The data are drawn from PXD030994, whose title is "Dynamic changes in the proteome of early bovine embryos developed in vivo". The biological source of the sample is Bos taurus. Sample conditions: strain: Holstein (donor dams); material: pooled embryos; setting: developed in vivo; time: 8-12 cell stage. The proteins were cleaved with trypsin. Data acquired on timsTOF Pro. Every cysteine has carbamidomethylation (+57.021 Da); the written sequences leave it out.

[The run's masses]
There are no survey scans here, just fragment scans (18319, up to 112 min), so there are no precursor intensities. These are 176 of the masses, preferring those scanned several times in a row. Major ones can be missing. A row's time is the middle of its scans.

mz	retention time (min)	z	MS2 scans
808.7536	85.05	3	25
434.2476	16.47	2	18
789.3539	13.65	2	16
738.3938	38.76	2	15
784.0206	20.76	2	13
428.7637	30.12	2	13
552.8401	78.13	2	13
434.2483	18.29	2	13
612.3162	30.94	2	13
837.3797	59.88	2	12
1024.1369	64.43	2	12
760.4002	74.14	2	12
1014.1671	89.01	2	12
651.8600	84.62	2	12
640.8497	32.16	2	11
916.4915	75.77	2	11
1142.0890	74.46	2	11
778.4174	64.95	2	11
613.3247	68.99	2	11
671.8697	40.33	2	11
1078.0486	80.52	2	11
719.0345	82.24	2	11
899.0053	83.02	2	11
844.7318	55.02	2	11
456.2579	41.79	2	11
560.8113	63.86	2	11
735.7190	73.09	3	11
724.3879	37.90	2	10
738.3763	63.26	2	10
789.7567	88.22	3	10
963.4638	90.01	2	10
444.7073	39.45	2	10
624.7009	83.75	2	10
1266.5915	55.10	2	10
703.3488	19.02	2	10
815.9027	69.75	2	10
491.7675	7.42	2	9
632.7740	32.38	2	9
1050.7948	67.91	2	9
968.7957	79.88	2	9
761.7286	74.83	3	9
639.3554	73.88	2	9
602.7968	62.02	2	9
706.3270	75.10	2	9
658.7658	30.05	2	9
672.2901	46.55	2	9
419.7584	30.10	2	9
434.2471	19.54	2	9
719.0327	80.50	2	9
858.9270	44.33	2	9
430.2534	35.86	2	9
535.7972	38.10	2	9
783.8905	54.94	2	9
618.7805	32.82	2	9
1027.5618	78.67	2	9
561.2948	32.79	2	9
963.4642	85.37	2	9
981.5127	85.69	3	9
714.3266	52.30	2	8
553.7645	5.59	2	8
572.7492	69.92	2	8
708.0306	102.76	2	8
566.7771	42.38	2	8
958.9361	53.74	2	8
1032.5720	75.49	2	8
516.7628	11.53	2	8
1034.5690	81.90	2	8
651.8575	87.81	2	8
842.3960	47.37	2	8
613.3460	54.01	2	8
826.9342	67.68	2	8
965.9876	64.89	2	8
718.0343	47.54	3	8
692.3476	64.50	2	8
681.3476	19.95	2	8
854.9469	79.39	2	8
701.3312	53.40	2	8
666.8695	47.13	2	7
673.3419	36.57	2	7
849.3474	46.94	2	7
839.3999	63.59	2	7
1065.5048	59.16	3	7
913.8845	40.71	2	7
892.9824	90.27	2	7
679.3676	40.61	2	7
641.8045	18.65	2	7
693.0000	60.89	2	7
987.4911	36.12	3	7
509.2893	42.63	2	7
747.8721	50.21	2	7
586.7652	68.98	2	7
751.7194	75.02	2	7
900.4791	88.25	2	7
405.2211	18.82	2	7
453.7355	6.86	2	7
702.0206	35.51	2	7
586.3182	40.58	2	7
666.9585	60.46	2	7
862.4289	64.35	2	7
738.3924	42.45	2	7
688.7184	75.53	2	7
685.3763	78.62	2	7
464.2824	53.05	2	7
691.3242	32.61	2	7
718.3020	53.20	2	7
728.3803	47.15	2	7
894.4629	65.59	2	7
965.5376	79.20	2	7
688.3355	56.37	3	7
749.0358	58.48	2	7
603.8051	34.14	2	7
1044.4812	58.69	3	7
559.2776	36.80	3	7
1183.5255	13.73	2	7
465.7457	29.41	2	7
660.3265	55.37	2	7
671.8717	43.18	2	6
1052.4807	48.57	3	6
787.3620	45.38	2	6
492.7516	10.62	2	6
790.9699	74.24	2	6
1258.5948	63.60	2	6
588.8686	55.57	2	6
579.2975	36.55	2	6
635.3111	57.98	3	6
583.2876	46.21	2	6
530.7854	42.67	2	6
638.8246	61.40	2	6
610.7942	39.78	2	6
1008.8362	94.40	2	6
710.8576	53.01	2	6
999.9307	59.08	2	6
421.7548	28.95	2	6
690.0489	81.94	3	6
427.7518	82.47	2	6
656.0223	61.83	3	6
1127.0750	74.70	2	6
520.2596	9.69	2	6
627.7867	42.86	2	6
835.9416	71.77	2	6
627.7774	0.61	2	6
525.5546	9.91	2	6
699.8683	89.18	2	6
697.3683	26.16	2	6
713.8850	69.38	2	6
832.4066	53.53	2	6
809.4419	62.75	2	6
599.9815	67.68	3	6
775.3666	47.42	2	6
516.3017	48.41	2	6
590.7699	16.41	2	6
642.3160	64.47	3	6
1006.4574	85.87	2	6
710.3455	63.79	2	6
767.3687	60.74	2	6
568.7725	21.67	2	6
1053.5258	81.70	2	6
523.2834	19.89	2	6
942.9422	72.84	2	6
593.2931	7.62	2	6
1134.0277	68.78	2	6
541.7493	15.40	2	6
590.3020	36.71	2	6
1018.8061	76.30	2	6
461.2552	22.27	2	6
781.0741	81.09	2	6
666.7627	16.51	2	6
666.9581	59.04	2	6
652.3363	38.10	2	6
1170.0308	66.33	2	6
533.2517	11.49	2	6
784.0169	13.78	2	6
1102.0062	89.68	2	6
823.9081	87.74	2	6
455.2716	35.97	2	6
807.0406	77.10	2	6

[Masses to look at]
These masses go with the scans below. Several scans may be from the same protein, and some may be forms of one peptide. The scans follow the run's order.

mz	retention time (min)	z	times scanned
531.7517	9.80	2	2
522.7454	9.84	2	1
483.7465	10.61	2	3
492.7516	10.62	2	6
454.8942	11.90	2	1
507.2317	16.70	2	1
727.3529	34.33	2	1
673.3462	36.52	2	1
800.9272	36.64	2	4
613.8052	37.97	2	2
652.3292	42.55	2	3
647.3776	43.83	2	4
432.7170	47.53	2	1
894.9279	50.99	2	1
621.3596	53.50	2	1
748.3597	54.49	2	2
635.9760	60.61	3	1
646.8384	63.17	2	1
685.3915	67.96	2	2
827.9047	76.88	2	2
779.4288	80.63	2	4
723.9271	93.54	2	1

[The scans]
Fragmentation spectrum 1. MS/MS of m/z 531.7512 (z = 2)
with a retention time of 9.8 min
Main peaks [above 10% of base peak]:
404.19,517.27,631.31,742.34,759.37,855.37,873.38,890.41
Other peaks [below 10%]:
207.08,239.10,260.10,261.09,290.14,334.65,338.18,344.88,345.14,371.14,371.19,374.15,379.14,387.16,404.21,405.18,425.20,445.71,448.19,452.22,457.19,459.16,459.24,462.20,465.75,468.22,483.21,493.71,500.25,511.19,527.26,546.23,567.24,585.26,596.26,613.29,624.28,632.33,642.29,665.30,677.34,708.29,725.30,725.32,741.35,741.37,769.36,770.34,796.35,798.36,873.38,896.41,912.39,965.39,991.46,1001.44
Peak assignments: y2+ +DR at 290.14; y3+ +N at 404.19; y4+ +L at 517.27; y5+ +N at 631.31; y6+ +Q at 759.37; y7+ +M at 890.41; y7++ at 445.71; y8+ +T at 991.46; b5+ at 546.23; y3-NH3+ at 387.16; y4-NH3+ at 500.25; y6-NH3+ at 742.34; y6-H2O++ at 371.19; y7-NH3+ at 873.38; b6-NH3+ at 642.29; internal MQ at 260.10; internal MQN at 374.15
First choice: ATMQNLNDR (99%)
From: Keratin, type I cytoskeletal 17 (KRT17, Q04695, Homo sapiens) (or a close relative), a common contaminant

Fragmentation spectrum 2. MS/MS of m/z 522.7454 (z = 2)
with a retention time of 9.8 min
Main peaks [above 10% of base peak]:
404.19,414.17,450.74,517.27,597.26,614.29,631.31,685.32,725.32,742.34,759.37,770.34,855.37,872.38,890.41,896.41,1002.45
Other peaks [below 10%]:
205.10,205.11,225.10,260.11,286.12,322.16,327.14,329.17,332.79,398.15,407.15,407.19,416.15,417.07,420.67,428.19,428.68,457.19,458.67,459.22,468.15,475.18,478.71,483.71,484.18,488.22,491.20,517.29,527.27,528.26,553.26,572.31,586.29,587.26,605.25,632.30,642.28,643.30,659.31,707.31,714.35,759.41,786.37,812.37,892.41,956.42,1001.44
Against scan 1, this peptide measures about 18.01 Da lighter. The peaks in common include that scan's y3+, y4+, y5+, y6+ and y7+.
Peak assignments: y3+ +NDR at 404.19; y4+ +L at 517.27; y5+ +N at 631.31; y6+ +Q at 759.37; y7+ +M at 890.41; b3+ +AT[Dehydrated]M at 286.12; b4+ +Q at 414.17; y5-NH3+ at 614.29; y6-NH3+ at 742.34; y8-NH3+ at 956.42; y8-NH3++ at 478.71
First choice: AT[Dehydrated]MQNLNDR (90%)
From: Keratin, type I cytoskeletal 17 (KRT17, Q04695, Homo sapiens) (or a close relative), a common contaminant

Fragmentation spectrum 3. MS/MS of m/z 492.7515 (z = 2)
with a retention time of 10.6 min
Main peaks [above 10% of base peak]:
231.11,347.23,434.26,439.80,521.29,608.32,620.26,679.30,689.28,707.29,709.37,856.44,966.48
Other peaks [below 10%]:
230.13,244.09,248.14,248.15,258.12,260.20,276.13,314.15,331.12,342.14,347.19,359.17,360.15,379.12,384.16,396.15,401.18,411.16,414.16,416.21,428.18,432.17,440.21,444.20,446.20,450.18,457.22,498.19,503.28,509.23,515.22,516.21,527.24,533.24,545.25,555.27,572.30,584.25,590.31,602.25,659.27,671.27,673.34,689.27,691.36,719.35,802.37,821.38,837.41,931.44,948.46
Peak assignments: y2+ +IK at 260.20; y3+ +S at 347.23; y4+ +S at 434.26; y5+ +S at 521.29; y6+ +S at 608.32; y7+ +T at 709.37; y8+ +F at 856.44; b2+ +QF at 276.13; y5-H2O+ at 503.28; y6-H2O+ at 590.31; y7-H2O+ at 691.36; b2-H2O+ at 258.12; b3-H2O+ at 359.17; b3-NH3+ at 360.15; b4-H2O+ at 446.20; b5-H2O+ at 533.24; b6-H2O+ at 620.26; b7-H2O+ at 707.29; a2+ at 248.14
First choice: QFTSSSSIK (99%)
From: Keratin, type I cytoskeletal 17 (KRT17, Q04695, Homo sapiens) (or a close relative), a common contaminant

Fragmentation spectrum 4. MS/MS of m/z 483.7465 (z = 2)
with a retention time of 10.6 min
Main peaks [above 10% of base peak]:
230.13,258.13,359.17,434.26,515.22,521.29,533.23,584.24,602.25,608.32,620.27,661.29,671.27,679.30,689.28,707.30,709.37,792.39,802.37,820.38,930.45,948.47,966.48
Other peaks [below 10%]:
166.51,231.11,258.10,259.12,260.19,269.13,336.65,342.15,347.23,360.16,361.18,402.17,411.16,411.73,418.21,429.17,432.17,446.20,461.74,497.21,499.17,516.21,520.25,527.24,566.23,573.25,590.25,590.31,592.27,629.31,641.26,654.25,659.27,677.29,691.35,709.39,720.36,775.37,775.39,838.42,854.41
Peak assignments: none made
First choice: unassigned

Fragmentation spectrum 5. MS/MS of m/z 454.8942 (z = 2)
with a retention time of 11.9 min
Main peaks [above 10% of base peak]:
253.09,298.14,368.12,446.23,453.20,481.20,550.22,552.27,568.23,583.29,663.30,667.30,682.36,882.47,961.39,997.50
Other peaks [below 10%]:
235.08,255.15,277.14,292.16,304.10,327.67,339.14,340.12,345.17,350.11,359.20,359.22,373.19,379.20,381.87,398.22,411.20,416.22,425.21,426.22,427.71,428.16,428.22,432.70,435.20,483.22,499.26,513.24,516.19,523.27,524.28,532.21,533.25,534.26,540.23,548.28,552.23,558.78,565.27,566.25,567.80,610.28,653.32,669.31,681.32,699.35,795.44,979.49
Peak assignments: none made
First choice: no peptide assigned
A peptide near this m/z would explain some peaks: LDHDSLVHSSPR [z=3] - y3+ at 359.20; y4+ at 446.23; y5+ at 583.29; b6+ at 681.32; y9+ at 997.50

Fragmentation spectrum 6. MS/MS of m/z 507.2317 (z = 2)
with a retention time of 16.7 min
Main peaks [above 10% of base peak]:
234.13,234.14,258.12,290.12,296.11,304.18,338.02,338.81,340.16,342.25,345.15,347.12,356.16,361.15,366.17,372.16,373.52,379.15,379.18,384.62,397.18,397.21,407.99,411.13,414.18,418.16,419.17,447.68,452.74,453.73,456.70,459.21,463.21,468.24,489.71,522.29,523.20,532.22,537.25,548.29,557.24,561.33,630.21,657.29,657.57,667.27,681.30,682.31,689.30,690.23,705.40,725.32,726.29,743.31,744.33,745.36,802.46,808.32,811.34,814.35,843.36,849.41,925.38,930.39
Peak assignments: y2+ +SK at 234.14; y3+ +Y at 397.21; y4+ +C at 557.24; y5+ +W at 743.31; y5++ at 372.16; y6+ +A at 814.35; y5-H2O+ at 725.32; y5-NH3+ at 726.29; y7-NH3+ at 925.38; internal CYS at 411.13
First choice: AQAWCYSK (75%)
From: Ras-related protein Rab-7a (RAB7A, Q3T0F5), if the peptide is right

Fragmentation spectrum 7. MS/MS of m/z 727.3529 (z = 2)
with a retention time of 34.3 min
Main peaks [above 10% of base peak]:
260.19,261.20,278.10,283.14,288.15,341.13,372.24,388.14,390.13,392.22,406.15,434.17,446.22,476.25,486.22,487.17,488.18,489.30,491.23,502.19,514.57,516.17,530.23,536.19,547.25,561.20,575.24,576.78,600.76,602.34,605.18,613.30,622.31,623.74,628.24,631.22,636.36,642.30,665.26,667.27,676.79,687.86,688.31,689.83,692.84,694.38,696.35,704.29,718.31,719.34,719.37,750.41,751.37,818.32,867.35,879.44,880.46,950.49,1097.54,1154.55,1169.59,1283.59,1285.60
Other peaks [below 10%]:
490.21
Peak assignments: y2+ +IK at 260.19; y4+ +TQ at 489.30; y5+ +F at 636.36; y7+ +GG at 750.41; y8+ +E at 879.44; y9+ +A at 950.49; y10+ +M[Oxidation] at 1097.54; y11+ +G at 1154.55; y12+ +E at 1283.59; y12++ at 642.30; b6+ at 575.24; b7+ +E at 704.29; b9+ +GG at 818.32; a6+ at 547.25
First choice: AVEGM[Oxidation]AEGGFTQIK (99%)
From: Pikachurin (EGFLAM, A3KN33)

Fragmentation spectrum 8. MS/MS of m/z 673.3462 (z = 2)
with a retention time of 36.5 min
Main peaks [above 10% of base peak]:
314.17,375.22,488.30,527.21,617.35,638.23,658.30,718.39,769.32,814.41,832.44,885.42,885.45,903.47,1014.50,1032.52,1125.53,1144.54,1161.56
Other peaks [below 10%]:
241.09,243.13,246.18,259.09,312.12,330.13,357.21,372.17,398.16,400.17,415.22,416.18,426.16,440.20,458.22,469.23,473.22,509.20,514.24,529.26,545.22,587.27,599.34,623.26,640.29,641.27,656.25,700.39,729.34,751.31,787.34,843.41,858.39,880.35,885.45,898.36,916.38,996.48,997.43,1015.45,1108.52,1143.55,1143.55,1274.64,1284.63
Peak assignments: y2+ +VK at 246.18; y3+ +E at 375.22; y4+ +L at 488.30; y5+ +E at 617.35; y6+ +T at 718.39; y7+ +N at 832.44; y8+ +A at 903.47; y9+ +E at 1032.52; y10+ +E at 1161.56; y11+ +L at 1274.64; b3+ +ALE at 314.17; b5+ +EA at 514.24; b7+ +NT at 729.34; b8+ +E at 858.39; y3-H2O+ at 357.21; y5-H2O+ at 599.34; y6-H2O+ at 700.39; y9-H2O+ at 1014.50; y10-H2O+ at 1143.55; y10-NH3+ at 1144.54; internal LE at 243.13; internal EE at 259.09; internal EEA-H2O at 312.12; internal EEA at 330.13; internal LEE at 372.17; internal EANT at 416.18; internal NTEL at 458.22; internal TELE at 473.22
First choice: ALEEANTELEVK (99%)
From: Keratin, type I cytoskeletal 17 (KRT17, Q04695, Homo sapiens) (or a close relative), a common contaminant

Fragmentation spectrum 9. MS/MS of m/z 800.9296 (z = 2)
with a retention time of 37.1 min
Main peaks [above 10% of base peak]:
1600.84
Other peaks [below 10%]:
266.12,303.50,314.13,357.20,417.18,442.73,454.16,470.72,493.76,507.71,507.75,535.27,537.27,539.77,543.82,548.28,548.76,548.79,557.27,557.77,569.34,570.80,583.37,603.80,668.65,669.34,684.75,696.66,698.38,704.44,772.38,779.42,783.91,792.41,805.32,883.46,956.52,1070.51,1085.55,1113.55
Peak assignments: b5+ at 569.34; b6+ +E at 698.38; b8+ +AN at 883.46; b10+ +TE at 1113.55; b10++ at 557.27; y3-H2O+ at 357.20; y9-H2O++ at 507.75; b10-H2O++ at 548.28; b10-NH3++ at 548.76; b12-H2O++ at 669.34; a10+ at 1085.55; prec-NH3++ at 792.41; prec+ at 1600.84
First choice: VRALEEANTELEVK (90%)
From: Keratin, type I cytoskeletal 17 (KRT17, Q04695, Homo sapiens) (or a close relative), a common contaminant

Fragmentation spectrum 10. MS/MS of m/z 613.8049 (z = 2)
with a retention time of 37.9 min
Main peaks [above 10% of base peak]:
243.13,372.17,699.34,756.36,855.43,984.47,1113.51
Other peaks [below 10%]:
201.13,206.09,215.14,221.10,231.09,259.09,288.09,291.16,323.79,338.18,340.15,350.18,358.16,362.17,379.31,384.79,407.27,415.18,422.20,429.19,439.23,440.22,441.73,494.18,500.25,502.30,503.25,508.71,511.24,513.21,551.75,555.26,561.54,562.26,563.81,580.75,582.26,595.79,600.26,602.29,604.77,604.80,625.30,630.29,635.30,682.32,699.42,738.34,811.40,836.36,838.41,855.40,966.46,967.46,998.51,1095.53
Peak assignments: y2+ +YR at 338.18; y3+ +T at 439.23; y4+ +Y at 602.29; y5+ +P at 699.34; y5++ at 350.18; y6+ +G at 756.36; y7+ +V at 855.43; y8+ +E at 984.47; y9+ +E at 1113.51; b2+ +LE at 243.13; b3+ +E at 372.17; y3-NH3+ at 422.20; y5-NH3+ at 682.32; y7-NH3+ at 838.41; y8-H2O+ at 966.46; a2+ at 215.14; prec-H2O++ at 604.80; internal EE-CO at 231.09; internal EE at 259.09; internal EEV at 358.16
First choice: LEEVGPYTYR (99%)
From: SCARB2 protein (SCARB2, A6QQP4)

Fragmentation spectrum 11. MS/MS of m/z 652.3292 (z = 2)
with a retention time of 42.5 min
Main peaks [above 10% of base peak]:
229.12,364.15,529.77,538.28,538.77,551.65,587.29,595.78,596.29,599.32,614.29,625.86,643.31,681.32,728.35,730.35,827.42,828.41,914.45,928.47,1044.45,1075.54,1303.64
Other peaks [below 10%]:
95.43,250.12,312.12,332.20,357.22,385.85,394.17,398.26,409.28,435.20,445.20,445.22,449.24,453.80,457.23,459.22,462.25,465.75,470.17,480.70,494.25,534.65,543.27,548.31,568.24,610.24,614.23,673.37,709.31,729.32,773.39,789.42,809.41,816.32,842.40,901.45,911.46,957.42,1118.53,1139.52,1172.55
Peak assignments: y4+ at 462.25; y5+ +H at 599.32; y6+ +E at 728.35; y7+ +V at 827.42; y8+ +T at 928.47; y9+ +F at 1075.54; y9++ at 538.28; y10++ +D at 595.78; b2+ +LD at 229.12; b7+ at 842.40; b8+ +D at 957.42; b9+ +S at 1044.45; y4-NH3+ at 445.22; y7-H2O+ at 809.41; y9-NH3++ at 529.77; y10-H2O+ at 1172.55; b4-H2O+ at 459.22; b10-H2O+ at 1139.52; prec-H2O++ at 643.31; internal DFT at 364.15; y10++ isotope at 596.29
First choice: LDFTVEHDSLK (99%)
From: Uncharacterized protein (LOC515570, F1MF76)

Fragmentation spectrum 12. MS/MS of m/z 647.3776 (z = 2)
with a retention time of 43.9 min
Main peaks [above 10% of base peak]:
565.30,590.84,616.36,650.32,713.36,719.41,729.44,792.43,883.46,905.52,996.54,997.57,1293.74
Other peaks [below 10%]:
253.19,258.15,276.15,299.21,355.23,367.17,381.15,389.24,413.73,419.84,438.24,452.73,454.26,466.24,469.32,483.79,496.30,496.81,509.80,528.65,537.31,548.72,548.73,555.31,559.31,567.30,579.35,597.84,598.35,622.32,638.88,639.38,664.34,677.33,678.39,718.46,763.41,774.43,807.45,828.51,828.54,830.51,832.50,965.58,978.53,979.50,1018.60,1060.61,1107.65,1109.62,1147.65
Peak assignments: y2+ +EK at 276.15; y3+ +I at 389.24; y5+ +NI at 616.36; y6+ +I at 729.44; y7+ +V at 828.51; y8+ +H at 965.58; y10+ +AA at 1107.65; y11++ +S at 597.84; b3+ +VSA at 258.15; b5+ +AH at 466.24; b6+ +V at 565.30; b7+ +I at 678.39; b8+ +N at 792.43; b9+ +I at 905.52; b10+ +I at 1018.60; b10++ at 509.80; b11+ +E at 1147.65; y5-H2O+ at 598.35; b8-H2O+ at 774.43; a5+ at 438.24; prec-NH3++ at 638.88; prec+ at 1293.74; internal SAAH at 367.17; prec-NH3++ isotope at 639.38
First choice: VSAAHVINIIEK (99%)
From: ATP binding cassette subfamily B member 1 (ABCB1, A0A3Q1MB23)
Likely interfering peptide: LAILGIHNEVSK [z=2] - y6+ at 713.36; b7+ at 718.46; b8+ at 832.50; y8+ at 883.46; y9+ at 996.54; b10+ at 1060.61

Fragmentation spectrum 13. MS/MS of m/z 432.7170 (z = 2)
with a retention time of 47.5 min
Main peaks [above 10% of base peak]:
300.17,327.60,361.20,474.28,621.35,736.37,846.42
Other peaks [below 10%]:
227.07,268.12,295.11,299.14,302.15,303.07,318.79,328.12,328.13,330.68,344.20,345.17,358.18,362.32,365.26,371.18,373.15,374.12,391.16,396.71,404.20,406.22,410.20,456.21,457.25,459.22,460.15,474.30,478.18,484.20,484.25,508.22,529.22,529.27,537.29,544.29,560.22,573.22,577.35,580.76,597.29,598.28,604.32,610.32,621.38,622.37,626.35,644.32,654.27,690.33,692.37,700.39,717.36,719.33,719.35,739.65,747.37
Peak assignments: none made
First choice: no confident match

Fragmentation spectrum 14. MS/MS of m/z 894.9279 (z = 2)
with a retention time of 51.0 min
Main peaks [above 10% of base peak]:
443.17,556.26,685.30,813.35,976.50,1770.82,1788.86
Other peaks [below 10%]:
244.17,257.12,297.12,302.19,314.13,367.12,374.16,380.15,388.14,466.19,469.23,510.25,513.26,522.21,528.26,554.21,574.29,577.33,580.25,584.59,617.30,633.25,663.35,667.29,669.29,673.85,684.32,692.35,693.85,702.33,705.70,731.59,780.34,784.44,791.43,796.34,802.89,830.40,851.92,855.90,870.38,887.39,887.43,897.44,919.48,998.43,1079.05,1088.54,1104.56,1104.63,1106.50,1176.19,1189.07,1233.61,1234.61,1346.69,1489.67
Peak assignments: y2+ +PK at 244.17; y5+ +IYG at 577.33; y6+ +D at 692.35; y7+ +V at 791.43; y8+ +Q at 919.48; y9+ +G at 976.50; y10+ +Q at 1104.56; y11+ +E at 1233.61; y11++ at 617.30; y12+ +L at 1346.69; y12++ at 673.85; y14++ +EE at 802.89; b3+ +SPE at 314.13; b4+ +E at 443.17; b5+ +L at 556.26; b6+ +E at 685.30; b7+ +Q at 813.35; b8+ +G at 870.38; b9+ +Q at 998.43; b6-H2O+ at 667.29; b7-NH3+ at 796.34; a5+ at 528.26; prec+ at 1788.86; internal PEEL at 469.23; y11+ isotope at 1234.61
First choice: SPEELEQGQVDIYGPK (99%)
From: Phospholipase A2 (PLA2G4E, A0A3Q1LYR5)

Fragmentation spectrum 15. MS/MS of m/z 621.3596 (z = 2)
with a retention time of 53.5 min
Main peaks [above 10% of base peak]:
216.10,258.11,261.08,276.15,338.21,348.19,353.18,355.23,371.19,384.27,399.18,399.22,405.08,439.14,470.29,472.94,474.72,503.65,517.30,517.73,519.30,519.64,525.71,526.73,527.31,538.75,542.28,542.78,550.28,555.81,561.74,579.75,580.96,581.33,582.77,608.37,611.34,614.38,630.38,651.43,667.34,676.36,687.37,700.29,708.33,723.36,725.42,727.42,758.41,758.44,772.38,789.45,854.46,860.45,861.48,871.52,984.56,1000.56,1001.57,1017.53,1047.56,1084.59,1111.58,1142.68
Peak assignments: y2+ +EK at 276.15; y4+ +QL at 517.30; y5+ +L at 630.38; y6+ +Q at 758.44; y7+ +L at 871.52; y8+ +E at 1000.56; b3+ +LQE at 371.19; b6+ +LQL at 725.42; y9-NH3+ at 1111.58; y9-H2O++ at 555.81; b3-H2O+ at 353.18; internal LQL at 355.23
First choice: LQELQLQLEK (99%)
From: Centromere protein F (CENPF, A0AAA9SYD6)

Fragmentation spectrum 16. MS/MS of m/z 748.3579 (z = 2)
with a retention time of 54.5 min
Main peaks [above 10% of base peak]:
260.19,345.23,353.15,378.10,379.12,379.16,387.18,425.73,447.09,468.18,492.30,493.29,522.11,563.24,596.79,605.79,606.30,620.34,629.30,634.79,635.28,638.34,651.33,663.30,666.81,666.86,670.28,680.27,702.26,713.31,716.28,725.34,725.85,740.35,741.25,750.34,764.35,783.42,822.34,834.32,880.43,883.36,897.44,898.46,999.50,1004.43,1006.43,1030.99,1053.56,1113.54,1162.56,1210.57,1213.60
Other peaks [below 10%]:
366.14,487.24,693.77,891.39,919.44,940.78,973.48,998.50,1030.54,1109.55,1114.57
Peak assignments: y3+ +AVR at 345.23; y4+ +F at 492.30; y6+ +YQ at 783.42; y8+ +TN at 998.50; y9+ +D at 1113.54; y10+ +P at 1210.57; y10++ at 605.79; y11++ +D at 663.30; b7+ at 713.31; b9+ +YQ at 1004.43; y7-NH3+ at 880.43; y10-H2O++ at 596.79; internal TNY at 379.16; y10++ isotope at 606.30
First choice: GLDPDTNYQFAVR (99%)
From: Pikachurin (EGFLAM, A3KN33)

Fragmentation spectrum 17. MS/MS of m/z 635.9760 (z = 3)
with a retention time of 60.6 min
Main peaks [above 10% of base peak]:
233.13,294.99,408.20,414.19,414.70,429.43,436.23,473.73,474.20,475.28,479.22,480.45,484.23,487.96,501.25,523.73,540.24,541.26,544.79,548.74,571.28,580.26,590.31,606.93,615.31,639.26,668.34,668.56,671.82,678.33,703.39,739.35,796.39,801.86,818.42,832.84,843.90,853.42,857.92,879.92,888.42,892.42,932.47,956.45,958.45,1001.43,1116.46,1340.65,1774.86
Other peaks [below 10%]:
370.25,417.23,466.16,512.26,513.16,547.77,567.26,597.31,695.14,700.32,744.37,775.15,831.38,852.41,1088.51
Peak assignments: y4+ at 475.28; y5+ +D at 590.31; y6+ +L at 703.39; y7+ +D at 818.42; y8+ +N at 932.47; y14++ at 852.41; y15+ +A at 1774.86; b5+ at 567.26; b7++ +PY at 414.19; b9+ +FN at 1088.51; y14-NH3++ at 843.90; b8-H2O+ at 956.45; b8-NH3++ at 479.22; internal ALNH at 436.23
First choice: MALNHPYFNDLDSQIK (99%)
From: Cyclin-dependent kinase 1 (CDK1, P48734)

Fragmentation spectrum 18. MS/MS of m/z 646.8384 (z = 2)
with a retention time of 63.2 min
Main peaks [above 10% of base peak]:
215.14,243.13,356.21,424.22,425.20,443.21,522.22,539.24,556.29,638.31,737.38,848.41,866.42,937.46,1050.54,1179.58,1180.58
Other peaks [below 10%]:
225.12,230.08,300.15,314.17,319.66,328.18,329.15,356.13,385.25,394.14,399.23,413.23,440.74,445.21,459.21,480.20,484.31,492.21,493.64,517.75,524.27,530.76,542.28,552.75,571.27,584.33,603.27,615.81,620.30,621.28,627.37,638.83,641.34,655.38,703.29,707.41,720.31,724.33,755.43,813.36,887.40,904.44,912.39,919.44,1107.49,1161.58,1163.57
Peak assignments: y3+ +NYK at 424.22; y4+ +D at 539.24; y5+ +V at 638.31; y5++ at 319.66; y6+ +V at 737.38; y7+ +E at 866.42; y8+ +A at 937.46; y9+ +L at 1050.54; y10+ +E at 1179.58; b2+ +LE at 243.13; b3+ +L at 356.21; b5+ +AE at 556.29; y4-NH3+ at 522.22; y5-H2O+ at 620.30; y5-NH3+ at 621.28; y7-H2O+ at 848.41; y7-NH3++ at 425.20; y8-H2O+ at 919.44; y10-H2O+ at 1161.58; b2-H2O+ at 225.12; a2+ at 215.14; internal AEV at 300.15; internal VDN at 329.15; internal ELAE at 443.21; internal VDNY at 492.21; y10+ isotope at 1180.58
First choice: LELAEVVDNYK (99%)
From: Tax1-binding protein 1 homolog (TAX1BP1, Q2KJE0)

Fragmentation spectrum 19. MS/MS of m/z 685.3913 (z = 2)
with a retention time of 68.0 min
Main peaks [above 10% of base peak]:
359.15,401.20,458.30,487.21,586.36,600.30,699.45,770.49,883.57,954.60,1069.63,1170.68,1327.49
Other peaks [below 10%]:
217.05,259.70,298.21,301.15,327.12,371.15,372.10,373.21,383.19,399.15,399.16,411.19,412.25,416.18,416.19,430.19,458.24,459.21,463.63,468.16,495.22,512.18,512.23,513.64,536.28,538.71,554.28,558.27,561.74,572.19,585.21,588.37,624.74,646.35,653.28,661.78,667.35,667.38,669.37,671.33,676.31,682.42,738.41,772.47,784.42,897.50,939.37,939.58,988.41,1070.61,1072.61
Peak assignments: y4+ at 458.30; y5+ +Q at 586.36; y6+ +L at 699.45; y7+ +A at 770.49; y8+ +L at 883.57; y9+ +A at 954.60; y10+ +D at 1069.63; y11+ +T at 1170.68; b4+ at 416.18; b5+ +A at 487.21; b6+ +L at 600.30; b7+ +A at 671.33; b8+ +L at 784.42; y6-NH3+ at 682.42; b4-NH3+ at 399.15; a5+ at 459.21; internal TDAL at 401.20; internal LQAV at 412.25
First choice: AQTDALALQAVLR (99%)
From: TACC3 protein (TACC3, A6QL93)

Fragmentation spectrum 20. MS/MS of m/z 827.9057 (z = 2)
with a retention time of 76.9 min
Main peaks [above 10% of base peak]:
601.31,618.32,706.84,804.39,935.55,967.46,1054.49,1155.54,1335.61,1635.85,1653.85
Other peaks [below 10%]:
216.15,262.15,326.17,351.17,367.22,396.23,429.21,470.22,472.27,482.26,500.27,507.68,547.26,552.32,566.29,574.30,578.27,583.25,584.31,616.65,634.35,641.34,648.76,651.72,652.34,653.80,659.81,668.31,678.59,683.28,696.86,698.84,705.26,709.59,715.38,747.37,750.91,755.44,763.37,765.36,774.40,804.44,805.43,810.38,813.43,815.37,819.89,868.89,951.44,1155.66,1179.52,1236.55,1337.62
Peak assignments: y2+ +SR at 262.15; y5+ +ENL at 618.32; y6+ +W at 804.39; y7+ +Y at 967.46; y8+ +S at 1054.49; y9+ +T at 1155.54; y9++ at 578.27; y12++ +SGL at 706.84; y13++ +I at 763.37; b5+ at 500.27; b6+ +T at 601.31; b5-H2O+ at 482.26; a5+ at 472.27
First choice: EISGLTSYWENLSR (99%)
From: Tax1-binding protein 1 homolog (TAX1BP1, Q2KJE0)

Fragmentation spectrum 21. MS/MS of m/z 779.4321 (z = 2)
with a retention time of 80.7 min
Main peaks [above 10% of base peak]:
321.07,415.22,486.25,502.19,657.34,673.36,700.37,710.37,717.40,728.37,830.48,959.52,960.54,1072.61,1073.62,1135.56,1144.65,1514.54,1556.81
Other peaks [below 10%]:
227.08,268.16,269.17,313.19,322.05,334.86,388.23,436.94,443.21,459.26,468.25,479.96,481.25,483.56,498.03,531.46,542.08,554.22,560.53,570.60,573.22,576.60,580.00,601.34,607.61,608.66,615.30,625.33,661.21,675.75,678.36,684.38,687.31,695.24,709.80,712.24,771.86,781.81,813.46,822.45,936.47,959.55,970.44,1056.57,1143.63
Peak assignments: y6+ at 717.40; y7+ +I at 830.48; y8+ +E at 959.52; y9+ +I at 1072.61; y10+ +A at 1143.63; b4+ at 415.22; b5+ +A at 486.25; b7+ +IE at 728.37; y6-NH3+ at 700.37; y7-NH3+ at 813.46; y12-H2O++ at 678.36; b3-H2O+ at 268.16; b5-H2O+ at 468.25; b7-H2O+ at 710.37; y9+ isotope at 1073.62
First choice: AITEAIEIPQFIGR (90%)
From: Pikachurin (EGFLAM, A3KN33)

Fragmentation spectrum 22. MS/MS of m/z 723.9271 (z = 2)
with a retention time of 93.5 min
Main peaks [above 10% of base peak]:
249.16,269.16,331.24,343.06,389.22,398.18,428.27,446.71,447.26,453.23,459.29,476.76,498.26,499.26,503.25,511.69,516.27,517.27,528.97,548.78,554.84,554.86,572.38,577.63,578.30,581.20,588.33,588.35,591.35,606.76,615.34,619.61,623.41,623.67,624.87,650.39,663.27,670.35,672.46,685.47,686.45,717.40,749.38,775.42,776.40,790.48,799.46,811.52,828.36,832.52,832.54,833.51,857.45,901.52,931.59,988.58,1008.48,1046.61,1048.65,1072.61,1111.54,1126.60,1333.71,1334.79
Peak assignments: y3+ +IAK at 331.24; y5+ +GA at 459.29; y6+ +I at 572.38; y7+ +L at 685.47; y8+ +F at 832.52; y9+ +V at 931.59; y10+ +D at 1046.61; b5+ at 516.27; b6+ +V at 615.34; b9+ +FLI at 988.58; b5-H2O+ at 498.26
First choice: LSSLDVFLIGAIAK (99%)
From: Peroxisomal membrane protein PMP34 (SLC25A17, Q2KJJ1)

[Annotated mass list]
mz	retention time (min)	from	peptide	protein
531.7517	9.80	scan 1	ATMQNLNDR	KRT17 of Homo sapiens (or a close relative), a contaminant
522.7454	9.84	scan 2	AT[Dehydrated]MQNLNDR	KRT17 of Homo sapiens (or a close relative), a contaminant
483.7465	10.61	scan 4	unknown	-
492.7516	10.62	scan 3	QFTSSSSIK	KRT17 of Homo sapiens (or a close relative), a contaminant
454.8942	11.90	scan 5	unknown	-
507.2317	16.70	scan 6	AQAWCYSK (uncertain)	RAB7A, if the peptide is right
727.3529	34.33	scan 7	AVEGM[Oxidation]AEGGFTQIK	EGFLAM
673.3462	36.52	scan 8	ALEEANTELEVK	KRT17 of Homo sapiens (or a close relative), a contaminant
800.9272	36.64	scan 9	VRALEEANTELEVK	KRT17 of Homo sapiens (or a close relative), a contaminant
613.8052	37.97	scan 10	LEEVGPYTYR	SCARB2
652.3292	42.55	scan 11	LDFTVEHDSLK	Uncharacterized protein (F1MF76)
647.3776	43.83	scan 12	VSAAHVINIIEK	ABCB1
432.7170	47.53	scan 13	unknown	-
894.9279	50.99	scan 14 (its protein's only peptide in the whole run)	SPEELEQGQVDIYGPK	PLA2G4E (rests on one peptide)
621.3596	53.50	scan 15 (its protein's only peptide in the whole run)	LQELQLQLEK	CENPF (rests on one peptide)
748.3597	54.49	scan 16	GLDPDTNYQFAVR	EGFLAM
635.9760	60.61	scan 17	MALNHPYFNDLDSQIK	CDK1
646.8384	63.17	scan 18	LELAEVVDNYK	TAX1BP1
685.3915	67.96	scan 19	AQTDALALQAVLR	TACC3
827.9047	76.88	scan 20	EISGLTSYWENLSR	TAX1BP1
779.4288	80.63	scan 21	AITEAIEIPQFIGR	EGFLAM
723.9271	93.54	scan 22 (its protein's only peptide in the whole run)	LSSLDVFLIGAIAK	SLC25A17 (rests on one peptide)

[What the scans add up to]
- Scans 1, 2, 3, 8 and 9: 4 peptides of Keratin, type I cytoskeletal 17 (KRT17, Q04695, Homo sapiens), a common contaminant. These scans cover residues 7-15, 86-94 and 102-115 of its 432 residues.
- Scans 7, 16 and 21: 3 peptides of Pikachurin (EGFLAM, A3KN33). These scans cover residues 214-226, 725-738 and 831-844 of its 1018 residues.
- Scans 18 and 20: 2 peptides of Tax1-binding protein 1 homolog (TAX1BP1, Q2KJE0). These scans cover residues 578-588 and 597-610 of its 817 residues.